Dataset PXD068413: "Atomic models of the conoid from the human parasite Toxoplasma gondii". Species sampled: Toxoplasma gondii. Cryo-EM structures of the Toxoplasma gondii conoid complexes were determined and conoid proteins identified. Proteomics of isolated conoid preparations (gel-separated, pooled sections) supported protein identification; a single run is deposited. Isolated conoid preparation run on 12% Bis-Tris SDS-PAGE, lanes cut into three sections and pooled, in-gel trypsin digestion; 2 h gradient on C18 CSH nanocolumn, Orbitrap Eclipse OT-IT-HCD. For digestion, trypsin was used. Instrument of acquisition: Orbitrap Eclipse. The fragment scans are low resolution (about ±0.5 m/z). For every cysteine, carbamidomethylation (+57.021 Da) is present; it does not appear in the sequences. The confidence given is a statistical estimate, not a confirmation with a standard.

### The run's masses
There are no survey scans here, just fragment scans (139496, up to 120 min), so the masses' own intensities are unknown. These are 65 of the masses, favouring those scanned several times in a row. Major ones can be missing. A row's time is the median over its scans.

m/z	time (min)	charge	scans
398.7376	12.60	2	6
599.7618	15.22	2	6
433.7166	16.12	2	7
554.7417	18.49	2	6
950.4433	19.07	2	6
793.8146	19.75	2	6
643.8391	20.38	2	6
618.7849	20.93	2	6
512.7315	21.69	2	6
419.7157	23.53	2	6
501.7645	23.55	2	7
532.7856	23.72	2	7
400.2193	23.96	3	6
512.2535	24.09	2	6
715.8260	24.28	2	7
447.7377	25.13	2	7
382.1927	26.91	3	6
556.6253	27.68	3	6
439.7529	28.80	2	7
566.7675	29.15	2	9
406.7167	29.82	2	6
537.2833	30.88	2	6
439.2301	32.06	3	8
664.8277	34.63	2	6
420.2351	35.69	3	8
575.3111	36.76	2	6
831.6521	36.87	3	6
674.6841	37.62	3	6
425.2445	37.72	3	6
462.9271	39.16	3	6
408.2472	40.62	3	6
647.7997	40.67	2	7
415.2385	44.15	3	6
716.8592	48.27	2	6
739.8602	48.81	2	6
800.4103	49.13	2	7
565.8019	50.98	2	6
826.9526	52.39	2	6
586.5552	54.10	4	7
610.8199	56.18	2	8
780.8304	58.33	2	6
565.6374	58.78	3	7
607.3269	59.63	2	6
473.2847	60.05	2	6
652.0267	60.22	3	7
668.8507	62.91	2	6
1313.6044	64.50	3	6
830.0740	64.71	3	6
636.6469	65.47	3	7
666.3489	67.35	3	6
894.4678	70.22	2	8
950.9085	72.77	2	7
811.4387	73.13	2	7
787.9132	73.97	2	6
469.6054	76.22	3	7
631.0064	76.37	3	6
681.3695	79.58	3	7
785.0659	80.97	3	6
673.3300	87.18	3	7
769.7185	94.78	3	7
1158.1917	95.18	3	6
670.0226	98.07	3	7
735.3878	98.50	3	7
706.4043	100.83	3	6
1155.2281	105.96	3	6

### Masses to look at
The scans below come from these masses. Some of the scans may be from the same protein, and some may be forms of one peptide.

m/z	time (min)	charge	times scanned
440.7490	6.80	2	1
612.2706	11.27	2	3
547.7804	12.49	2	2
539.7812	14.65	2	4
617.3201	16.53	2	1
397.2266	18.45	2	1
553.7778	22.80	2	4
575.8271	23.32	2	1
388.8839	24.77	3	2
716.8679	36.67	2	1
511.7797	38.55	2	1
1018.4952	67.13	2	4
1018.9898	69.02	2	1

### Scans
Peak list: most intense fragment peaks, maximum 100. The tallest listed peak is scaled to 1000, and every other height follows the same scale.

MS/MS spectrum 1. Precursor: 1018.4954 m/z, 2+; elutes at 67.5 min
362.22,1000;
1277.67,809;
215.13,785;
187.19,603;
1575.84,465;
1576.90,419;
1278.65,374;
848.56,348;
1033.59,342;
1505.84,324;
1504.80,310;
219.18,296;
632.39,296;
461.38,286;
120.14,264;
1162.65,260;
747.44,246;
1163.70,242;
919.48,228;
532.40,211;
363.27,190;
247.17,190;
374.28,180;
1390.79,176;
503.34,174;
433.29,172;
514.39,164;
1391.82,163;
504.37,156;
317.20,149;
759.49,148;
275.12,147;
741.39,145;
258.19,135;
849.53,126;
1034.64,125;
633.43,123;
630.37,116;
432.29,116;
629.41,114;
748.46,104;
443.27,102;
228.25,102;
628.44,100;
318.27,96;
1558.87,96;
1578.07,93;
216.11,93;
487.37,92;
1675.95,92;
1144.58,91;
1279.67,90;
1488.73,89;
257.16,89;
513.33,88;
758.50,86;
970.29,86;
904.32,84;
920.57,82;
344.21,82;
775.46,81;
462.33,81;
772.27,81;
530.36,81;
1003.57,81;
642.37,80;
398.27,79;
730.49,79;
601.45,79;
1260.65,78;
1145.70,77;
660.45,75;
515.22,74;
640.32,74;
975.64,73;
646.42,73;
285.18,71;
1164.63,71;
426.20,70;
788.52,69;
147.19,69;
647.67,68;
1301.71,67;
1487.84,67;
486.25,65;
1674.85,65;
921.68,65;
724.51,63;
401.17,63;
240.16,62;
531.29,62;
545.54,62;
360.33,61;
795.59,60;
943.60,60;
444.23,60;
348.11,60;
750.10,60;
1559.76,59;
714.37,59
Assignments: y1 +K at 147.19, y2 +Q at 275.12, y3 +V at 374.28, y4 +E at 503.34, y5 +E at 632.39, y6 +D at 747.44, y7 +T at 848.56, y8 +A at 919.48, y9 +N at 1033.59, y10 +E at 1162.65, y11 +D at 1277.67, y12 +L at 1390.79, y13 +N at 1504.80, y14 +A at 1575.84, y14^2 at 788.52, y15 +V at 1674.85, b2 +TI at 215.13, b3 +F at 362.22, b4 +V at 461.38, b5 +A at 532.40, b6 +N at 646.42, b7 +L at 759.49, b9 +DE at 1003.57, y2-H2O at 257.16, y2-NH3 at 258.19, y6-NH3 at 730.49, y10-H2O at 1144.58, y11-NH3 at 1260.65, y11-H2O^2 at 630.37, y13-NH3 at 1487.84, y14-NH3 at 1558.87, b3-H2O at 344.21, b4-H2O at 443.27, b5-H2O at 514.39, b6-H2O at 628.44, b6-NH3 at 629.41, a2 at 187.19, a4 at 433.29, a9 at 975.64, a14 at 1505.84, immonium F at 120.14, b3 13C at 363.27, b4 13C at 462.33, b5-H2O 13C at 515.22, y5 13C at 633.43, y6 13C at 748.46, y7 13C at 849.53, y8 13C at 920.57, y9 13C at 1034.64, y10-H2O 13C at 1145.70, y11 13C at 1278.65, y12 13C at 1391.82, y14-NH3 13C at 1559.76, y14 13C at 1576.90
Peptide call: TIFVANLDENATDEEVQK (prob. 99%)
Source protein: RNA recognition motif-containing protein (TGME49_290660, S8F3H0)

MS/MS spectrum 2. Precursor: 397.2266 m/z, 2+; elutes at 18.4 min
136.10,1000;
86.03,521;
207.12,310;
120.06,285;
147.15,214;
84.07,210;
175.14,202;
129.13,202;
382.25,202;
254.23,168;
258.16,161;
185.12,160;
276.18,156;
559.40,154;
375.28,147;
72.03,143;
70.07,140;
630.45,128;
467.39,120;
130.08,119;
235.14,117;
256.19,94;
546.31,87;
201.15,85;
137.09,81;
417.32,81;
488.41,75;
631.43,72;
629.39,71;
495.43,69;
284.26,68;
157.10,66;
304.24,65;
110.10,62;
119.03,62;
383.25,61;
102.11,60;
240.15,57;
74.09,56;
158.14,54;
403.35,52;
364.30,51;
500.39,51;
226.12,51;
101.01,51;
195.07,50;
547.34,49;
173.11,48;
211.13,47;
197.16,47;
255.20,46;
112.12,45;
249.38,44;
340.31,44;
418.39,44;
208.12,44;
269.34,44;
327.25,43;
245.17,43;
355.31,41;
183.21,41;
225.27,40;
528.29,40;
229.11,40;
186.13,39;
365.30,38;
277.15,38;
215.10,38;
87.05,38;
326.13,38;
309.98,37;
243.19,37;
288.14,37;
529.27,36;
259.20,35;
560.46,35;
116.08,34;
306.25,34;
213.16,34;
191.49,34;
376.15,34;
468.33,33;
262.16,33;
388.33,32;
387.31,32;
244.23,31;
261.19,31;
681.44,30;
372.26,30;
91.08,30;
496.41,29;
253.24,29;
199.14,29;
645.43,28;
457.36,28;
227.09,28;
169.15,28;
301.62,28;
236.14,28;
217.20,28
Assignments: y1 +K at 147.15, y2 +E at 276.18, y3 +V at 375.28, y4 +L at 488.41, y5 +A at 559.40, y6 +A at 630.45, b2 +YA at 235.14, b3 +A at 306.25, y1-H2O at 129.13, y2-H2O at 258.16, b2-H2O at 217.20, b3-H2O at 288.14, b6-H2O at 629.39, a2 at 207.12, immonium V at 72.03, immonium L/I at 86.03, y3 13C at 376.15, y5 13C at 560.46
Peptide call: YAALVEK (prob. 98%)
Source protein: DnaJ domain-containing protein (TGME49_315690, A0A125YK84)

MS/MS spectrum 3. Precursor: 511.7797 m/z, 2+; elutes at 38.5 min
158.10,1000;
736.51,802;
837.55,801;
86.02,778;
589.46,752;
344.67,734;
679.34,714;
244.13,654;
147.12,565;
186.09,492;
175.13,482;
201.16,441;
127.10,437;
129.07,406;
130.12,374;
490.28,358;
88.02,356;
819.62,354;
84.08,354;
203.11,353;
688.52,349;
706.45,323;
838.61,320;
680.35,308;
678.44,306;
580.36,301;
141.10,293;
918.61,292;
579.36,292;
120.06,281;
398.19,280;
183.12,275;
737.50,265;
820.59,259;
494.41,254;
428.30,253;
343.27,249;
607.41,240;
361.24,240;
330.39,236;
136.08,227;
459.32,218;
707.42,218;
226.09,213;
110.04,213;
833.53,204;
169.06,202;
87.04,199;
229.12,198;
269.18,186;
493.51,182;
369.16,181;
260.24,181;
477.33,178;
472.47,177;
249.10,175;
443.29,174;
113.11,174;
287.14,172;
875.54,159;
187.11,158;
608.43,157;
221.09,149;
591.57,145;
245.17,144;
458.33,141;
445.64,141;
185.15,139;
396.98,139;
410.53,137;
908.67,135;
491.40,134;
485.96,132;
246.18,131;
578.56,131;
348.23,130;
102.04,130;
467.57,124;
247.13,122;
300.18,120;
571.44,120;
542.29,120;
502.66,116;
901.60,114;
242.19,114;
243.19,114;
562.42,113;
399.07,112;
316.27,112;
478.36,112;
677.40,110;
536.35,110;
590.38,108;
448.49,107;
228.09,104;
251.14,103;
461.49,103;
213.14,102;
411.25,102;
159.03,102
Assignments: y1 +K at 147.12, y2 +L at 260.24, y3 +T at 361.24, y4 +E at 490.28, y5 +V at 589.46, y6 +F at 736.51, y7 +T at 837.55, y8 +A at 908.67, b2 +NA at 186.09, b3 +T at 287.14, y1-H2O at 129.07, y2-H2O at 242.19, y3-H2O at 343.27, b2-NH3 at 169.06, b3-H2O at 269.18, a2 at 158.10, immonium L/I at 86.02, immonium F at 120.06, y4 13C at 491.40, y5 13C at 590.38, y6 13C at 737.50, y7 13C at 838.61
Peptide call: NATFVETLK (prob. 99%)
Source protein: DnaJ domain-containing protein (TGME49_315690, A0A125YK84)

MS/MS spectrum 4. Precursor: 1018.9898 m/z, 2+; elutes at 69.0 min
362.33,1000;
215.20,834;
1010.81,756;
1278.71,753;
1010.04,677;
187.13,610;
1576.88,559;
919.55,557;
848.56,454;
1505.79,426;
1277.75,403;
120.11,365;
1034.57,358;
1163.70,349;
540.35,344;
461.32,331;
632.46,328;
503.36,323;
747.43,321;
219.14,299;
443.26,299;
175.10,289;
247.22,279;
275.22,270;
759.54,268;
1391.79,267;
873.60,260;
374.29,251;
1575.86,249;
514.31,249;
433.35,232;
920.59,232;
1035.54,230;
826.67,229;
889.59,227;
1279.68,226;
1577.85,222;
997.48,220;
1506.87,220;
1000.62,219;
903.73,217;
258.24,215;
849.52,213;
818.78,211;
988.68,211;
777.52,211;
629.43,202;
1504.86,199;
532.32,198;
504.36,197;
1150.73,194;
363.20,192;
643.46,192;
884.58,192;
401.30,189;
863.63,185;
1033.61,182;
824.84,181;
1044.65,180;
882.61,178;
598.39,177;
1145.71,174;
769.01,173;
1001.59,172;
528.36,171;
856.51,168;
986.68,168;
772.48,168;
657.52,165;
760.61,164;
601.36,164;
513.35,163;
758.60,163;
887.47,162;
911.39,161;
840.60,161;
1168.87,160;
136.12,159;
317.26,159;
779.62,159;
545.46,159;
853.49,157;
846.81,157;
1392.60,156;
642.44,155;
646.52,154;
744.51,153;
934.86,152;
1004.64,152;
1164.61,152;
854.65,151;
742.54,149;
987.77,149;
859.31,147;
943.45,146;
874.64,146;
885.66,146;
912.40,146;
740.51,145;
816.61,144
Compared with scan 1, the neutral mass is about 0.99 Da heavier. Shared peaks include scan 1's b7, y2, y3, y4, y5, y6, y7 and y8.
Assignments: y2 +QK at 275.22, y3 +V at 374.29, y4 +E at 503.36, y5 +E at 632.46, y6 +D at 747.43, y7 +T at 848.56, y8 +A at 919.55, y9 +N[+0.9840] at 1034.57, y10 +E at 1163.70, y11 +D at 1278.71, y12 +L at 1391.79, y13 +N at 1505.79, y14 +A at 1576.88, b2 +TI at 215.20, b3 +F at 362.33, b4 +V at 461.32, b5 +A at 532.32, b6 +N at 646.52, b7 +L at 759.54, y2-NH3 at 258.24, b5-H2O at 514.31, b6-NH3 at 629.43, b7-NH3 at 742.54, b8-H2O at 856.51, b9-NH3 at 986.68, a2 at 187.13, a4 at 433.35, prec-H2O^2 at 1010.04, immonium F at 120.11, b3 13C at 363.20, b7 13C at 760.61, y7 13C at 849.52, y8 13C at 920.59, y9 13C at 1035.54, y10 13C at 1164.61, y11 13C at 1279.68, y12 13C at 1392.60, y13 13C at 1506.87, y14 13C at 1577.85
Peptide call: TIFVANLDEN[+0.9840]ATDEEVQK (prob. 95%)
Source protein: RNA recognition motif-containing protein (TGME49_290660, S8F3H0)

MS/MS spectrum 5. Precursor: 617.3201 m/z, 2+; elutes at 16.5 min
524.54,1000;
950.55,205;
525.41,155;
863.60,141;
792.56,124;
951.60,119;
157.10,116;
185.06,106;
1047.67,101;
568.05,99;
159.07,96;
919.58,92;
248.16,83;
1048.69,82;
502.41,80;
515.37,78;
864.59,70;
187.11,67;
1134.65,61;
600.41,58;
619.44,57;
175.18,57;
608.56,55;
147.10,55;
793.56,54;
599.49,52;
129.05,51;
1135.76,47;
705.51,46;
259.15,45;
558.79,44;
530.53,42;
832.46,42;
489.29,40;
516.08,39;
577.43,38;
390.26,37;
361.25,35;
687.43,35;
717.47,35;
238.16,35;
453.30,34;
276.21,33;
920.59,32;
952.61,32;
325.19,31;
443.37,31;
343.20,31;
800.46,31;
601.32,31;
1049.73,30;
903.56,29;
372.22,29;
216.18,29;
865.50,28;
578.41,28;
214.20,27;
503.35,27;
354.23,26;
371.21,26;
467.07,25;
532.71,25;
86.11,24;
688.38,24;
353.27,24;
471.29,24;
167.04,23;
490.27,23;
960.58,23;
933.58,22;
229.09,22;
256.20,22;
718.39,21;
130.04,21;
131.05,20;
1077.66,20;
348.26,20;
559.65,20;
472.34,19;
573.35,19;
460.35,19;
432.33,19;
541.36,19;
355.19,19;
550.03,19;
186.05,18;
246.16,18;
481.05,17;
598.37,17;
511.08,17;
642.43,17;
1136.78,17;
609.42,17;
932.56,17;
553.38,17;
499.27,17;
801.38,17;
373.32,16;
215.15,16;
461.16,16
Assignments: y1 +K at 147.10, y2 +T at 248.16, y3 +I at 361.25, y5 +SE at 577.43, y6 +Q at 705.51, y7 +S at 792.56, y8 +A at 863.60, y9 +S at 950.55, y10 +P at 1047.67, y10^2 at 524.54, y11 +S at 1134.65, y11^2 at 568.05, b2 +VS at 187.11, b4 +PS at 371.21, y6-H2O at 687.43, y9-NH3 at 933.58, a2 at 159.07, a3 at 256.20, immonium L/I at 86.11, y7 13C at 793.56, y8 13C at 864.59, y9 13C at 951.60, y10 13C at 1048.69, y11 13C at 1135.76
Peptide call: VSPSASQSEITK (prob. 99%)
Source protein: DnaJ domain-containing protein (TGME49_315690, A0A125YK84)

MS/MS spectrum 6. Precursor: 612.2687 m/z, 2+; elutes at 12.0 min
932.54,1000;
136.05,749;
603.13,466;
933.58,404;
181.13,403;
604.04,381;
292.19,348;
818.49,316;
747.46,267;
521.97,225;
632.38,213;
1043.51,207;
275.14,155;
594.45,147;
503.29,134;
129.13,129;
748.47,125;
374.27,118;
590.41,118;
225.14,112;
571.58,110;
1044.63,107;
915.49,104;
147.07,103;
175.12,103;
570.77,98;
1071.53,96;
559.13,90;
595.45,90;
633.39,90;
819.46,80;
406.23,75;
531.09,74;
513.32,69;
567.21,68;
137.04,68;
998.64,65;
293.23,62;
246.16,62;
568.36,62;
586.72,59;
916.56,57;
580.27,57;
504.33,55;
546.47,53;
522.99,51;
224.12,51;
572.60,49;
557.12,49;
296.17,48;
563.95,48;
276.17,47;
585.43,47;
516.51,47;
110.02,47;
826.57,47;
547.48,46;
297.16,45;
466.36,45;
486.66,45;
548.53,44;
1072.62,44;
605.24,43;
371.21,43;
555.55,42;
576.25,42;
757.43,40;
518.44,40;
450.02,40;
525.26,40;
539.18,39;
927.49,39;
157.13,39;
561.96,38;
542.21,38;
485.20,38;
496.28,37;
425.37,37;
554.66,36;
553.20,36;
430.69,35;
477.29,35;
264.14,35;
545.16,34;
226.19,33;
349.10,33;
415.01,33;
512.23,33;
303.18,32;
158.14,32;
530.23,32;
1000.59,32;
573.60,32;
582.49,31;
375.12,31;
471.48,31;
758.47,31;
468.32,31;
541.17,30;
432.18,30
Assignments: y1 +R at 175.12, y2 +A at 246.16, y4 +GA at 374.27, y5 +E at 503.29, y6 +E at 632.38, y7 +D at 747.46, y8 +A at 818.49, y9 +N at 932.54, b2 +YQ at 292.19, b3 +N at 406.23, b4 +A at 477.29, y1-H2O at 157.13, y9-NH3 at 915.49, y10-NH3 at 1043.51, y10-H2O^2 at 521.97, b2-NH3 at 275.14, a2 at 264.14, prec-H2O^2 at 603.13, y4 13C at 375.12, y5 13C at 504.33, y6 13C at 633.39, y7 13C at 748.47, y8 13C at 819.46, y9-NH3 13C at 916.56, y9 13C at 933.58, y10-NH3 13C at 1044.63
Peptide call: YQNADEEGAAR (prob. 99%)
Source protein: DnaJ domain-containing protein (TGME49_315690, A0A125YK84)

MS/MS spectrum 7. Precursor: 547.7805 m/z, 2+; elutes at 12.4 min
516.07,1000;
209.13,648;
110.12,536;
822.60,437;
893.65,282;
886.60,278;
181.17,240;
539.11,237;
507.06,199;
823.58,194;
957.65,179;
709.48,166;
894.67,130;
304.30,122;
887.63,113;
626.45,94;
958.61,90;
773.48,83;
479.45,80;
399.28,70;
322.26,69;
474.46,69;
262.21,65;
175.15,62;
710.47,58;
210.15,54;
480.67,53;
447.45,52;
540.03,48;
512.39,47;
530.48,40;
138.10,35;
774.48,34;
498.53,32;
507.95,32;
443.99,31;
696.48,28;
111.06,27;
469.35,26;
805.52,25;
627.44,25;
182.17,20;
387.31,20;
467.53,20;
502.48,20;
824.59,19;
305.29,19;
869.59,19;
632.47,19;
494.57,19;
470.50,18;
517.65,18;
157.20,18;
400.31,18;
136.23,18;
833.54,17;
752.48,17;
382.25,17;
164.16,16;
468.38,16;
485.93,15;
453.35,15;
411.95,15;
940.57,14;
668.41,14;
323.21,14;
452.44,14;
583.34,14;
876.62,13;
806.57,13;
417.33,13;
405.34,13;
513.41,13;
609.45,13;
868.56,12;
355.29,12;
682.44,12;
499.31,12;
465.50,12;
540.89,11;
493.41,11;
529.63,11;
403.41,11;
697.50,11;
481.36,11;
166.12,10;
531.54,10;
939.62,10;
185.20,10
Assignments: y1 +R at 175.15, y2 +S at 262.21, y3 +H at 399.28, y4 +L at 512.39, y5 +N at 626.45, y6 +M[+15.9949] at 773.48, y6^2 at 387.31, y7 +L at 886.60, y7^2 at 443.99, y8 +A at 957.65, y8^2 at 479.45, b2 +HA at 209.13, b3 +L at 322.26, b4 +M[+15.9949] at 469.35, b6 +NL at 696.48, b3-H2O at 304.30, a2 at 181.17, a7 at 805.52, prec-H2O^2 at 539.11, y3 13C at 400.31, y4 13C at 513.41, y5 13C at 627.44, b6 13C at 697.50, y6 13C at 774.48, y7 13C at 887.63, y8 13C at 958.61
Peptide call: HALM[+15.9949]NLHSR (prob. 99%)
Source protein: RNA recognition motif-containing protein (TGME49_290660, S8F3H0)

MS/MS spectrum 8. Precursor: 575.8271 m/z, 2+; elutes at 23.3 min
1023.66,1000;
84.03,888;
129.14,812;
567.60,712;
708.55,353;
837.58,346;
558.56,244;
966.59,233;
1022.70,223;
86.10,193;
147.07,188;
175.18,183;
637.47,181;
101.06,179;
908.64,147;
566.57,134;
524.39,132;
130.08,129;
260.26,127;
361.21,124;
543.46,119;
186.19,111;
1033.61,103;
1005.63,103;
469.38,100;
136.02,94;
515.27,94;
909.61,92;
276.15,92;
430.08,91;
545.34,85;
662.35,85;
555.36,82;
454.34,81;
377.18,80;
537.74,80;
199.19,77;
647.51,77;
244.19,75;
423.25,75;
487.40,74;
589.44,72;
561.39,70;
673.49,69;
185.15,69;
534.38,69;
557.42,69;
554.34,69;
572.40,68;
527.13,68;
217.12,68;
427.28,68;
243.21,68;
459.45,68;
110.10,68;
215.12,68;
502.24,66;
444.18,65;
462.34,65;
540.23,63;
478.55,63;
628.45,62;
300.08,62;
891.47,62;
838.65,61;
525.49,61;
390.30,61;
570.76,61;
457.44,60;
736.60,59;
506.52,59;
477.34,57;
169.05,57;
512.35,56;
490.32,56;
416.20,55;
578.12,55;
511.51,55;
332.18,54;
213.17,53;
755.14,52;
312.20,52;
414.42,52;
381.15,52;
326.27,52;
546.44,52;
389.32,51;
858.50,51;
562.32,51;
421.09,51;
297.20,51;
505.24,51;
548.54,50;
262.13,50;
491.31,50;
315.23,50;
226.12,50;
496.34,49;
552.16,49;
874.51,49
Compared with scan 3, the neutral mass is about 128.09 Da heavier. Shared peaks include that scan's y1, y2, y3, y4, y5, y6, y7 and y8.
Assignments: y1 +K at 147.07, y2 +L at 260.26, y3 +T at 361.21, y4 +E at 490.32, y5 +V at 589.44, y6 +F at 736.60, y7 +T at 837.58, y8 +A at 908.64, y9 +N at 1022.70, y1-H2O at 129.14, y5-NH3 at 572.40, y9-NH3 at 1005.63, b2-NH3 at 226.12, b3-NH3 at 297.20, b5-NH3 at 545.34, b8-NH3 at 874.51, a1 at 101.06, immonium L/I at 86.10, y7 13C at 838.65, y8 13C at 909.61
Peptide call: KNATFVETLK (prob. 99%)
Source protein: DnaJ domain-containing protein (TGME49_315690, A0A125YK84)

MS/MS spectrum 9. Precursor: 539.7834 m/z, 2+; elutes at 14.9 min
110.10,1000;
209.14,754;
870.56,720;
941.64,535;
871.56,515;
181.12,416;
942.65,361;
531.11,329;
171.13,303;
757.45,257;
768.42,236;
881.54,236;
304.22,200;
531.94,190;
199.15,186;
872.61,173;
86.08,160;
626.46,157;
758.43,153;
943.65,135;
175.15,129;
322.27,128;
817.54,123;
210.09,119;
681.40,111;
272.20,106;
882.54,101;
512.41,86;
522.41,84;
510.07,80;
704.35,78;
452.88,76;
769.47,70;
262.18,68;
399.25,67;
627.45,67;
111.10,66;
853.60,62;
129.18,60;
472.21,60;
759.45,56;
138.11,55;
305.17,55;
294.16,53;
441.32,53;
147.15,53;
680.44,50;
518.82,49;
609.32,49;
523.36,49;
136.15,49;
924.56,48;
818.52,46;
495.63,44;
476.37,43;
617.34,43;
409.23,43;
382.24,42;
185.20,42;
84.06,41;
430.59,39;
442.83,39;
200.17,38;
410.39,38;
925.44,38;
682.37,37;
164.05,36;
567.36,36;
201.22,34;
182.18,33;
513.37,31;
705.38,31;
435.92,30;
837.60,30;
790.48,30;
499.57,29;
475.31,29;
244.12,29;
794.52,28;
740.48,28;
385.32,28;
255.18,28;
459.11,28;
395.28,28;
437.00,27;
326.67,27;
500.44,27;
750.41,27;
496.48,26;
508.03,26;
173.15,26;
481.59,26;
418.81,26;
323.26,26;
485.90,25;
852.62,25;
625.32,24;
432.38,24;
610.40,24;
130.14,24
Against scan 7, this peptide measures about 15.99 Da lighter. Recurring here: scan 7's b2, b3, y1, y2, y3, y4 and y5. Moved by the same mass: scan 7's b6 to 680.44, y6 to 757.45, y7 to 870.56, y8 to 941.64.
Assignments: y1 +R at 175.15, y2 +S at 262.18, y3 +H at 399.25, y4 +L at 512.41, y5 +N at 626.46, y6 +M at 757.45, y7 +L at 870.56, y8 +A at 941.64, b2 +HA at 209.14, b3 +L at 322.27, b5 +MN at 567.36, b6 +L at 680.44, b7 +H at 817.54, y3-NH3 at 382.24, y6-NH3 at 740.48, y7-H2O at 852.62, y8-NH3 at 924.56, b3-H2O at 304.22, a2 at 181.12, prec-H2O^2 at 531.11, immonium L/I at 86.08, y4 13C at 513.37, y5 13C at 627.45, y6 13C at 758.43, b7 13C at 818.52, y7 13C at 871.56, y8 13C at 942.65
Peptide call: HALMNLHSR (prob. 99%)
Source protein: RNA recognition motif-containing protein (TGME49_290660, S8F3H0)

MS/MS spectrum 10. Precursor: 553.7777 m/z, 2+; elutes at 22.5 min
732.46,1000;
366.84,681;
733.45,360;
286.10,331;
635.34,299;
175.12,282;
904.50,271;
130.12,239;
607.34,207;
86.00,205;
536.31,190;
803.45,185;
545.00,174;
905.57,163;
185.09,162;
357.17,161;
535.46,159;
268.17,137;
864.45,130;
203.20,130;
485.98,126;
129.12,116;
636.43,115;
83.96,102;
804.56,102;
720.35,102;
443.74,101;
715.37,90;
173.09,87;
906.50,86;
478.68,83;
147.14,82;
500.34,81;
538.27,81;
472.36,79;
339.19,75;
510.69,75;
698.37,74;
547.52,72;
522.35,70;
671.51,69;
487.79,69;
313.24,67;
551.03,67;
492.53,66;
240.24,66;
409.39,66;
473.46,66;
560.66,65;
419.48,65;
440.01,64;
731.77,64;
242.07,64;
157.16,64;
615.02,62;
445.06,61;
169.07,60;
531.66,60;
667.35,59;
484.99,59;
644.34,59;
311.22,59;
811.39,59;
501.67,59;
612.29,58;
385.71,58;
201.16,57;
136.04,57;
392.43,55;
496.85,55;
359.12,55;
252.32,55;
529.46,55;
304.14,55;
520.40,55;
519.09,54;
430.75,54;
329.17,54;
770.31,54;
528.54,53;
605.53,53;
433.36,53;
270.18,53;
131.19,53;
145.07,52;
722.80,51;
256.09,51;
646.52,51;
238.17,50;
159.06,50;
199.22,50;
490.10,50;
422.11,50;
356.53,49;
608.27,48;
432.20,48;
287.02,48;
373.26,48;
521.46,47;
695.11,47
Assignments: y3 +SFR at 409.39, y4 +E at 538.27, y5 +P at 635.34, y6 +P at 732.46, y6^2 at 366.84, y7 +A at 803.45, y8 +T at 904.50, b2 +TT at 203.20, b3 +T at 304.14, b5 +AP at 472.36, b7 +PE at 698.37, y1-H2O at 157.16, y6-NH3 at 715.37, b2-H2O at 185.09, b3-H2O at 286.10, b4-H2O at 357.17, y1 or a2 at 175.12, prec-H2O^2 at 545.00, y5 13C at 636.43, y6 13C at 733.45, y7 13C at 804.56, y8 13C at 905.57
Peptide call: TTTAPPESFR (prob. 99%)
Source protein: RNA recognition motif-containing protein (TGME49_290660, S8F3H0)

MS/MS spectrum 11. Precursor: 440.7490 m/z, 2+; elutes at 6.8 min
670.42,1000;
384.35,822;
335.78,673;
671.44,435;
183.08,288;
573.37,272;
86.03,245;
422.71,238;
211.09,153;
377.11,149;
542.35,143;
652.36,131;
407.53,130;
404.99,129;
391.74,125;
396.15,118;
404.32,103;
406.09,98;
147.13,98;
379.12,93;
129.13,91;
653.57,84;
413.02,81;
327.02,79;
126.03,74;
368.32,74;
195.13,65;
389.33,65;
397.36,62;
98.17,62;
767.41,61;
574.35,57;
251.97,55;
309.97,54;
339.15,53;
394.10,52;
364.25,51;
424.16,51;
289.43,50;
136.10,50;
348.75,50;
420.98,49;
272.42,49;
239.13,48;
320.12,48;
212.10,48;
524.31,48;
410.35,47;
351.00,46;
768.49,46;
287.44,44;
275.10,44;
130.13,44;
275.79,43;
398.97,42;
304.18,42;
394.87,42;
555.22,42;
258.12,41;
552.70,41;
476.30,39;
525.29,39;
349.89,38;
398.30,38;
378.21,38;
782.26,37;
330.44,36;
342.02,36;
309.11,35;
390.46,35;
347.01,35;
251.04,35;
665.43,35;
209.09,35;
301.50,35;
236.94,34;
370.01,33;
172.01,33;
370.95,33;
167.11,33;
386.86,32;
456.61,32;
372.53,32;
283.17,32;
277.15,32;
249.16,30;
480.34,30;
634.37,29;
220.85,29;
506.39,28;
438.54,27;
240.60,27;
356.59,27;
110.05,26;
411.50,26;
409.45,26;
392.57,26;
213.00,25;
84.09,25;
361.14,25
Assignments: y1 +K at 147.13, y2 +Q at 275.10, y4 +NS at 476.30, y5 +P at 573.37, y6 +P at 670.42, y6^2 at 335.78, y7 +P at 767.41, y7^2 at 384.35, b2 +LP at 211.09, y1-H2O at 129.13, y6-H2O at 652.36, a2 at 183.08, y5 13C at 574.35, y6 13C at 671.44
Peptide call: LPPPNSQK (prob. 98%)
Source protein: RNA recognition motif-containing protein (TGME49_290660, S8F3H0)

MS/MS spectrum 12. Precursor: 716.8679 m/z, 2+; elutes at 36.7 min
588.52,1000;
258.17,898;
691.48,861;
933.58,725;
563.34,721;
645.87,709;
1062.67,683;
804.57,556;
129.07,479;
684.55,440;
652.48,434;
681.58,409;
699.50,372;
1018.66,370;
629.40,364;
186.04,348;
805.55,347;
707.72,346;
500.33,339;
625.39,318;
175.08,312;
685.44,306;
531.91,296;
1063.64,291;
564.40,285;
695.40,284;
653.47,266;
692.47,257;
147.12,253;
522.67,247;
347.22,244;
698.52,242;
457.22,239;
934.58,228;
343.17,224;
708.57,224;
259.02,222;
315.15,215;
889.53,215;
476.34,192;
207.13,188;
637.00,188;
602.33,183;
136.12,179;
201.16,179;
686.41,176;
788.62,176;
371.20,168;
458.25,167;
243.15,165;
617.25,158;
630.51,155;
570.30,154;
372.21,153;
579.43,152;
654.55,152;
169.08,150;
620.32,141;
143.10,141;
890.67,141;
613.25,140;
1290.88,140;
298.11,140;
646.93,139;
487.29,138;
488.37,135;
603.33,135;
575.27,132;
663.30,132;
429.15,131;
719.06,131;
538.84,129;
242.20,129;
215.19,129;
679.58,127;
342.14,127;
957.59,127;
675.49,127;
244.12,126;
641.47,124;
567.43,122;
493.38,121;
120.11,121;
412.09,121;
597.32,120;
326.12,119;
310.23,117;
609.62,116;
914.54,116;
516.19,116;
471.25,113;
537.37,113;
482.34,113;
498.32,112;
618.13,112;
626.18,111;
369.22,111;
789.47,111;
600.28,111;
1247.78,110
Assignments: y1 +R at 175.08, y3 +AT at 347.22, y4 +E at 476.34, y5 +S at 563.34, y6 +K at 691.48, y7 +L at 804.57, y8 +E at 933.58, y9 +E at 1062.67, y9^2 at 531.91, y10^2 +L at 588.52, y11 +D at 1290.88, y11^2 at 645.87, y12^2 +A at 681.58, b2 +AA at 143.10, b3 +D at 258.17, b4 +L at 371.20, b5 +E at 500.33, b6 +E at 629.40, b9 +LKS at 957.59, b5-H2O at 482.34, prec-H2O^2 at 707.72, y5 13C at 564.40, b6 13C at 630.51, y6 13C at 692.47, y7 13C at 805.55, y8 13C at 934.58, y9 13C at 1063.64
Peptide call: AADLEELKSEATR (prob. 99%)
Source protein: DnaJ domain-containing protein (TGME49_315690, A0A125YK84)

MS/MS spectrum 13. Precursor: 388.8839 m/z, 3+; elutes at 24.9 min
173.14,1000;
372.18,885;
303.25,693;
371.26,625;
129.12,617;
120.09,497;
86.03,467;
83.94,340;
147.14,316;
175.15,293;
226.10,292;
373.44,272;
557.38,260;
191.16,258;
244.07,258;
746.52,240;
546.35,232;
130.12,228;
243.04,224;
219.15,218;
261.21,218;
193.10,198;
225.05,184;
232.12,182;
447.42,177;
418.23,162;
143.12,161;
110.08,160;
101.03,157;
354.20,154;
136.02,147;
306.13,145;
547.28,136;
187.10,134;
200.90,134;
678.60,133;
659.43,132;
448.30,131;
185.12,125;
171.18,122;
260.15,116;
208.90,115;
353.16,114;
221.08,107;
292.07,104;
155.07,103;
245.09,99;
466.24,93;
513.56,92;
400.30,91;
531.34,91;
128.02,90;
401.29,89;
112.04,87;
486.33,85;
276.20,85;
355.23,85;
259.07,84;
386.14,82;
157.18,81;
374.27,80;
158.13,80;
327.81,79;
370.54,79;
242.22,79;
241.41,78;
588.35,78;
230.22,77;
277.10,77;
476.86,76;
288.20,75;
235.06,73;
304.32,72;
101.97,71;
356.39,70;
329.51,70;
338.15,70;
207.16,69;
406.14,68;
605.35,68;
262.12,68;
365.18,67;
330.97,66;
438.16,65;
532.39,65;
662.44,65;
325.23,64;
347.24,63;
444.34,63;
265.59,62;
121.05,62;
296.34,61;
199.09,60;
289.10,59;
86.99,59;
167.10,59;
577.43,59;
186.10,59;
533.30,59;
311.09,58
Assignments: y1 +R at 175.15, y2 +Q at 303.25, y3 +D at 418.23, y4 +K at 546.35, y5 +I at 659.43, y6 +S at 746.52, y7^2 +F at 447.42, y1-H2O at 157.18, a2 at 173.14, immonium L/I at 86.03, immonium F at 120.09
Peptide call: TVAFSIKDQR (prob. 99%)
Source protein: RNA recognition motif-containing protein (TGME49_290660, S8F3H0)

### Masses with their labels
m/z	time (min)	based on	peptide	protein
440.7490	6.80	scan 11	LPPPNSQK	RNA recognition motif-containing protein (S8F3H0)
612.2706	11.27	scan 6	YQNADEEGAAR	DnaJ domain-containing protein (A0A125YK84)
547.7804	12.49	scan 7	HALM[+15.9949]NLHSR	RNA recognition motif-containing protein (S8F3H0)
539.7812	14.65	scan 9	HALMNLHSR	RNA recognition motif-containing protein (S8F3H0)
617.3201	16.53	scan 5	VSPSASQSEITK	DnaJ domain-containing protein (A0A125YK84)
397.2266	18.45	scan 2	YAALVEK	DnaJ domain-containing protein (A0A125YK84)
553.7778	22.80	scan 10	TTTAPPESFR	RNA recognition motif-containing protein (S8F3H0)
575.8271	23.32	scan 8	KNATFVETLK	DnaJ domain-containing protein (A0A125YK84)
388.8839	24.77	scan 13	TVAFSIKDQR	RNA recognition motif-containing protein (S8F3H0)
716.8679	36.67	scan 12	AADLEELKSEATR	DnaJ domain-containing protein (A0A125YK84)
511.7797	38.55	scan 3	NATFVETLK	DnaJ domain-containing protein (A0A125YK84)
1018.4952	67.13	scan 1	TIFVANLDENATDEEVQK	RNA recognition motif-containing protein (S8F3H0)
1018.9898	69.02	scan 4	TIFVANLDEN[+0.9840]ATDEEVQK	RNA recognition motif-containing protein (S8F3H0)

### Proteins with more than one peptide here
- Scans 1, 4, 7, 9, 10, 11 and 13: 5 peptides of RNA recognition motif-containing protein (TGME49_290660, S8F3H0). These scans cover residues 5-14, 69-77, 321-328, 339-348 and 367-384 of its 446 residues.
- Scans 2, 3, 5, 6, 8 and 12: 6 peptides of DnaJ domain-containing protein (TGME49_315690, A0A125YK84). These scans cover residues 28-39, 71-83, 198-207, 216-222 and 268-278 of its 293 residues.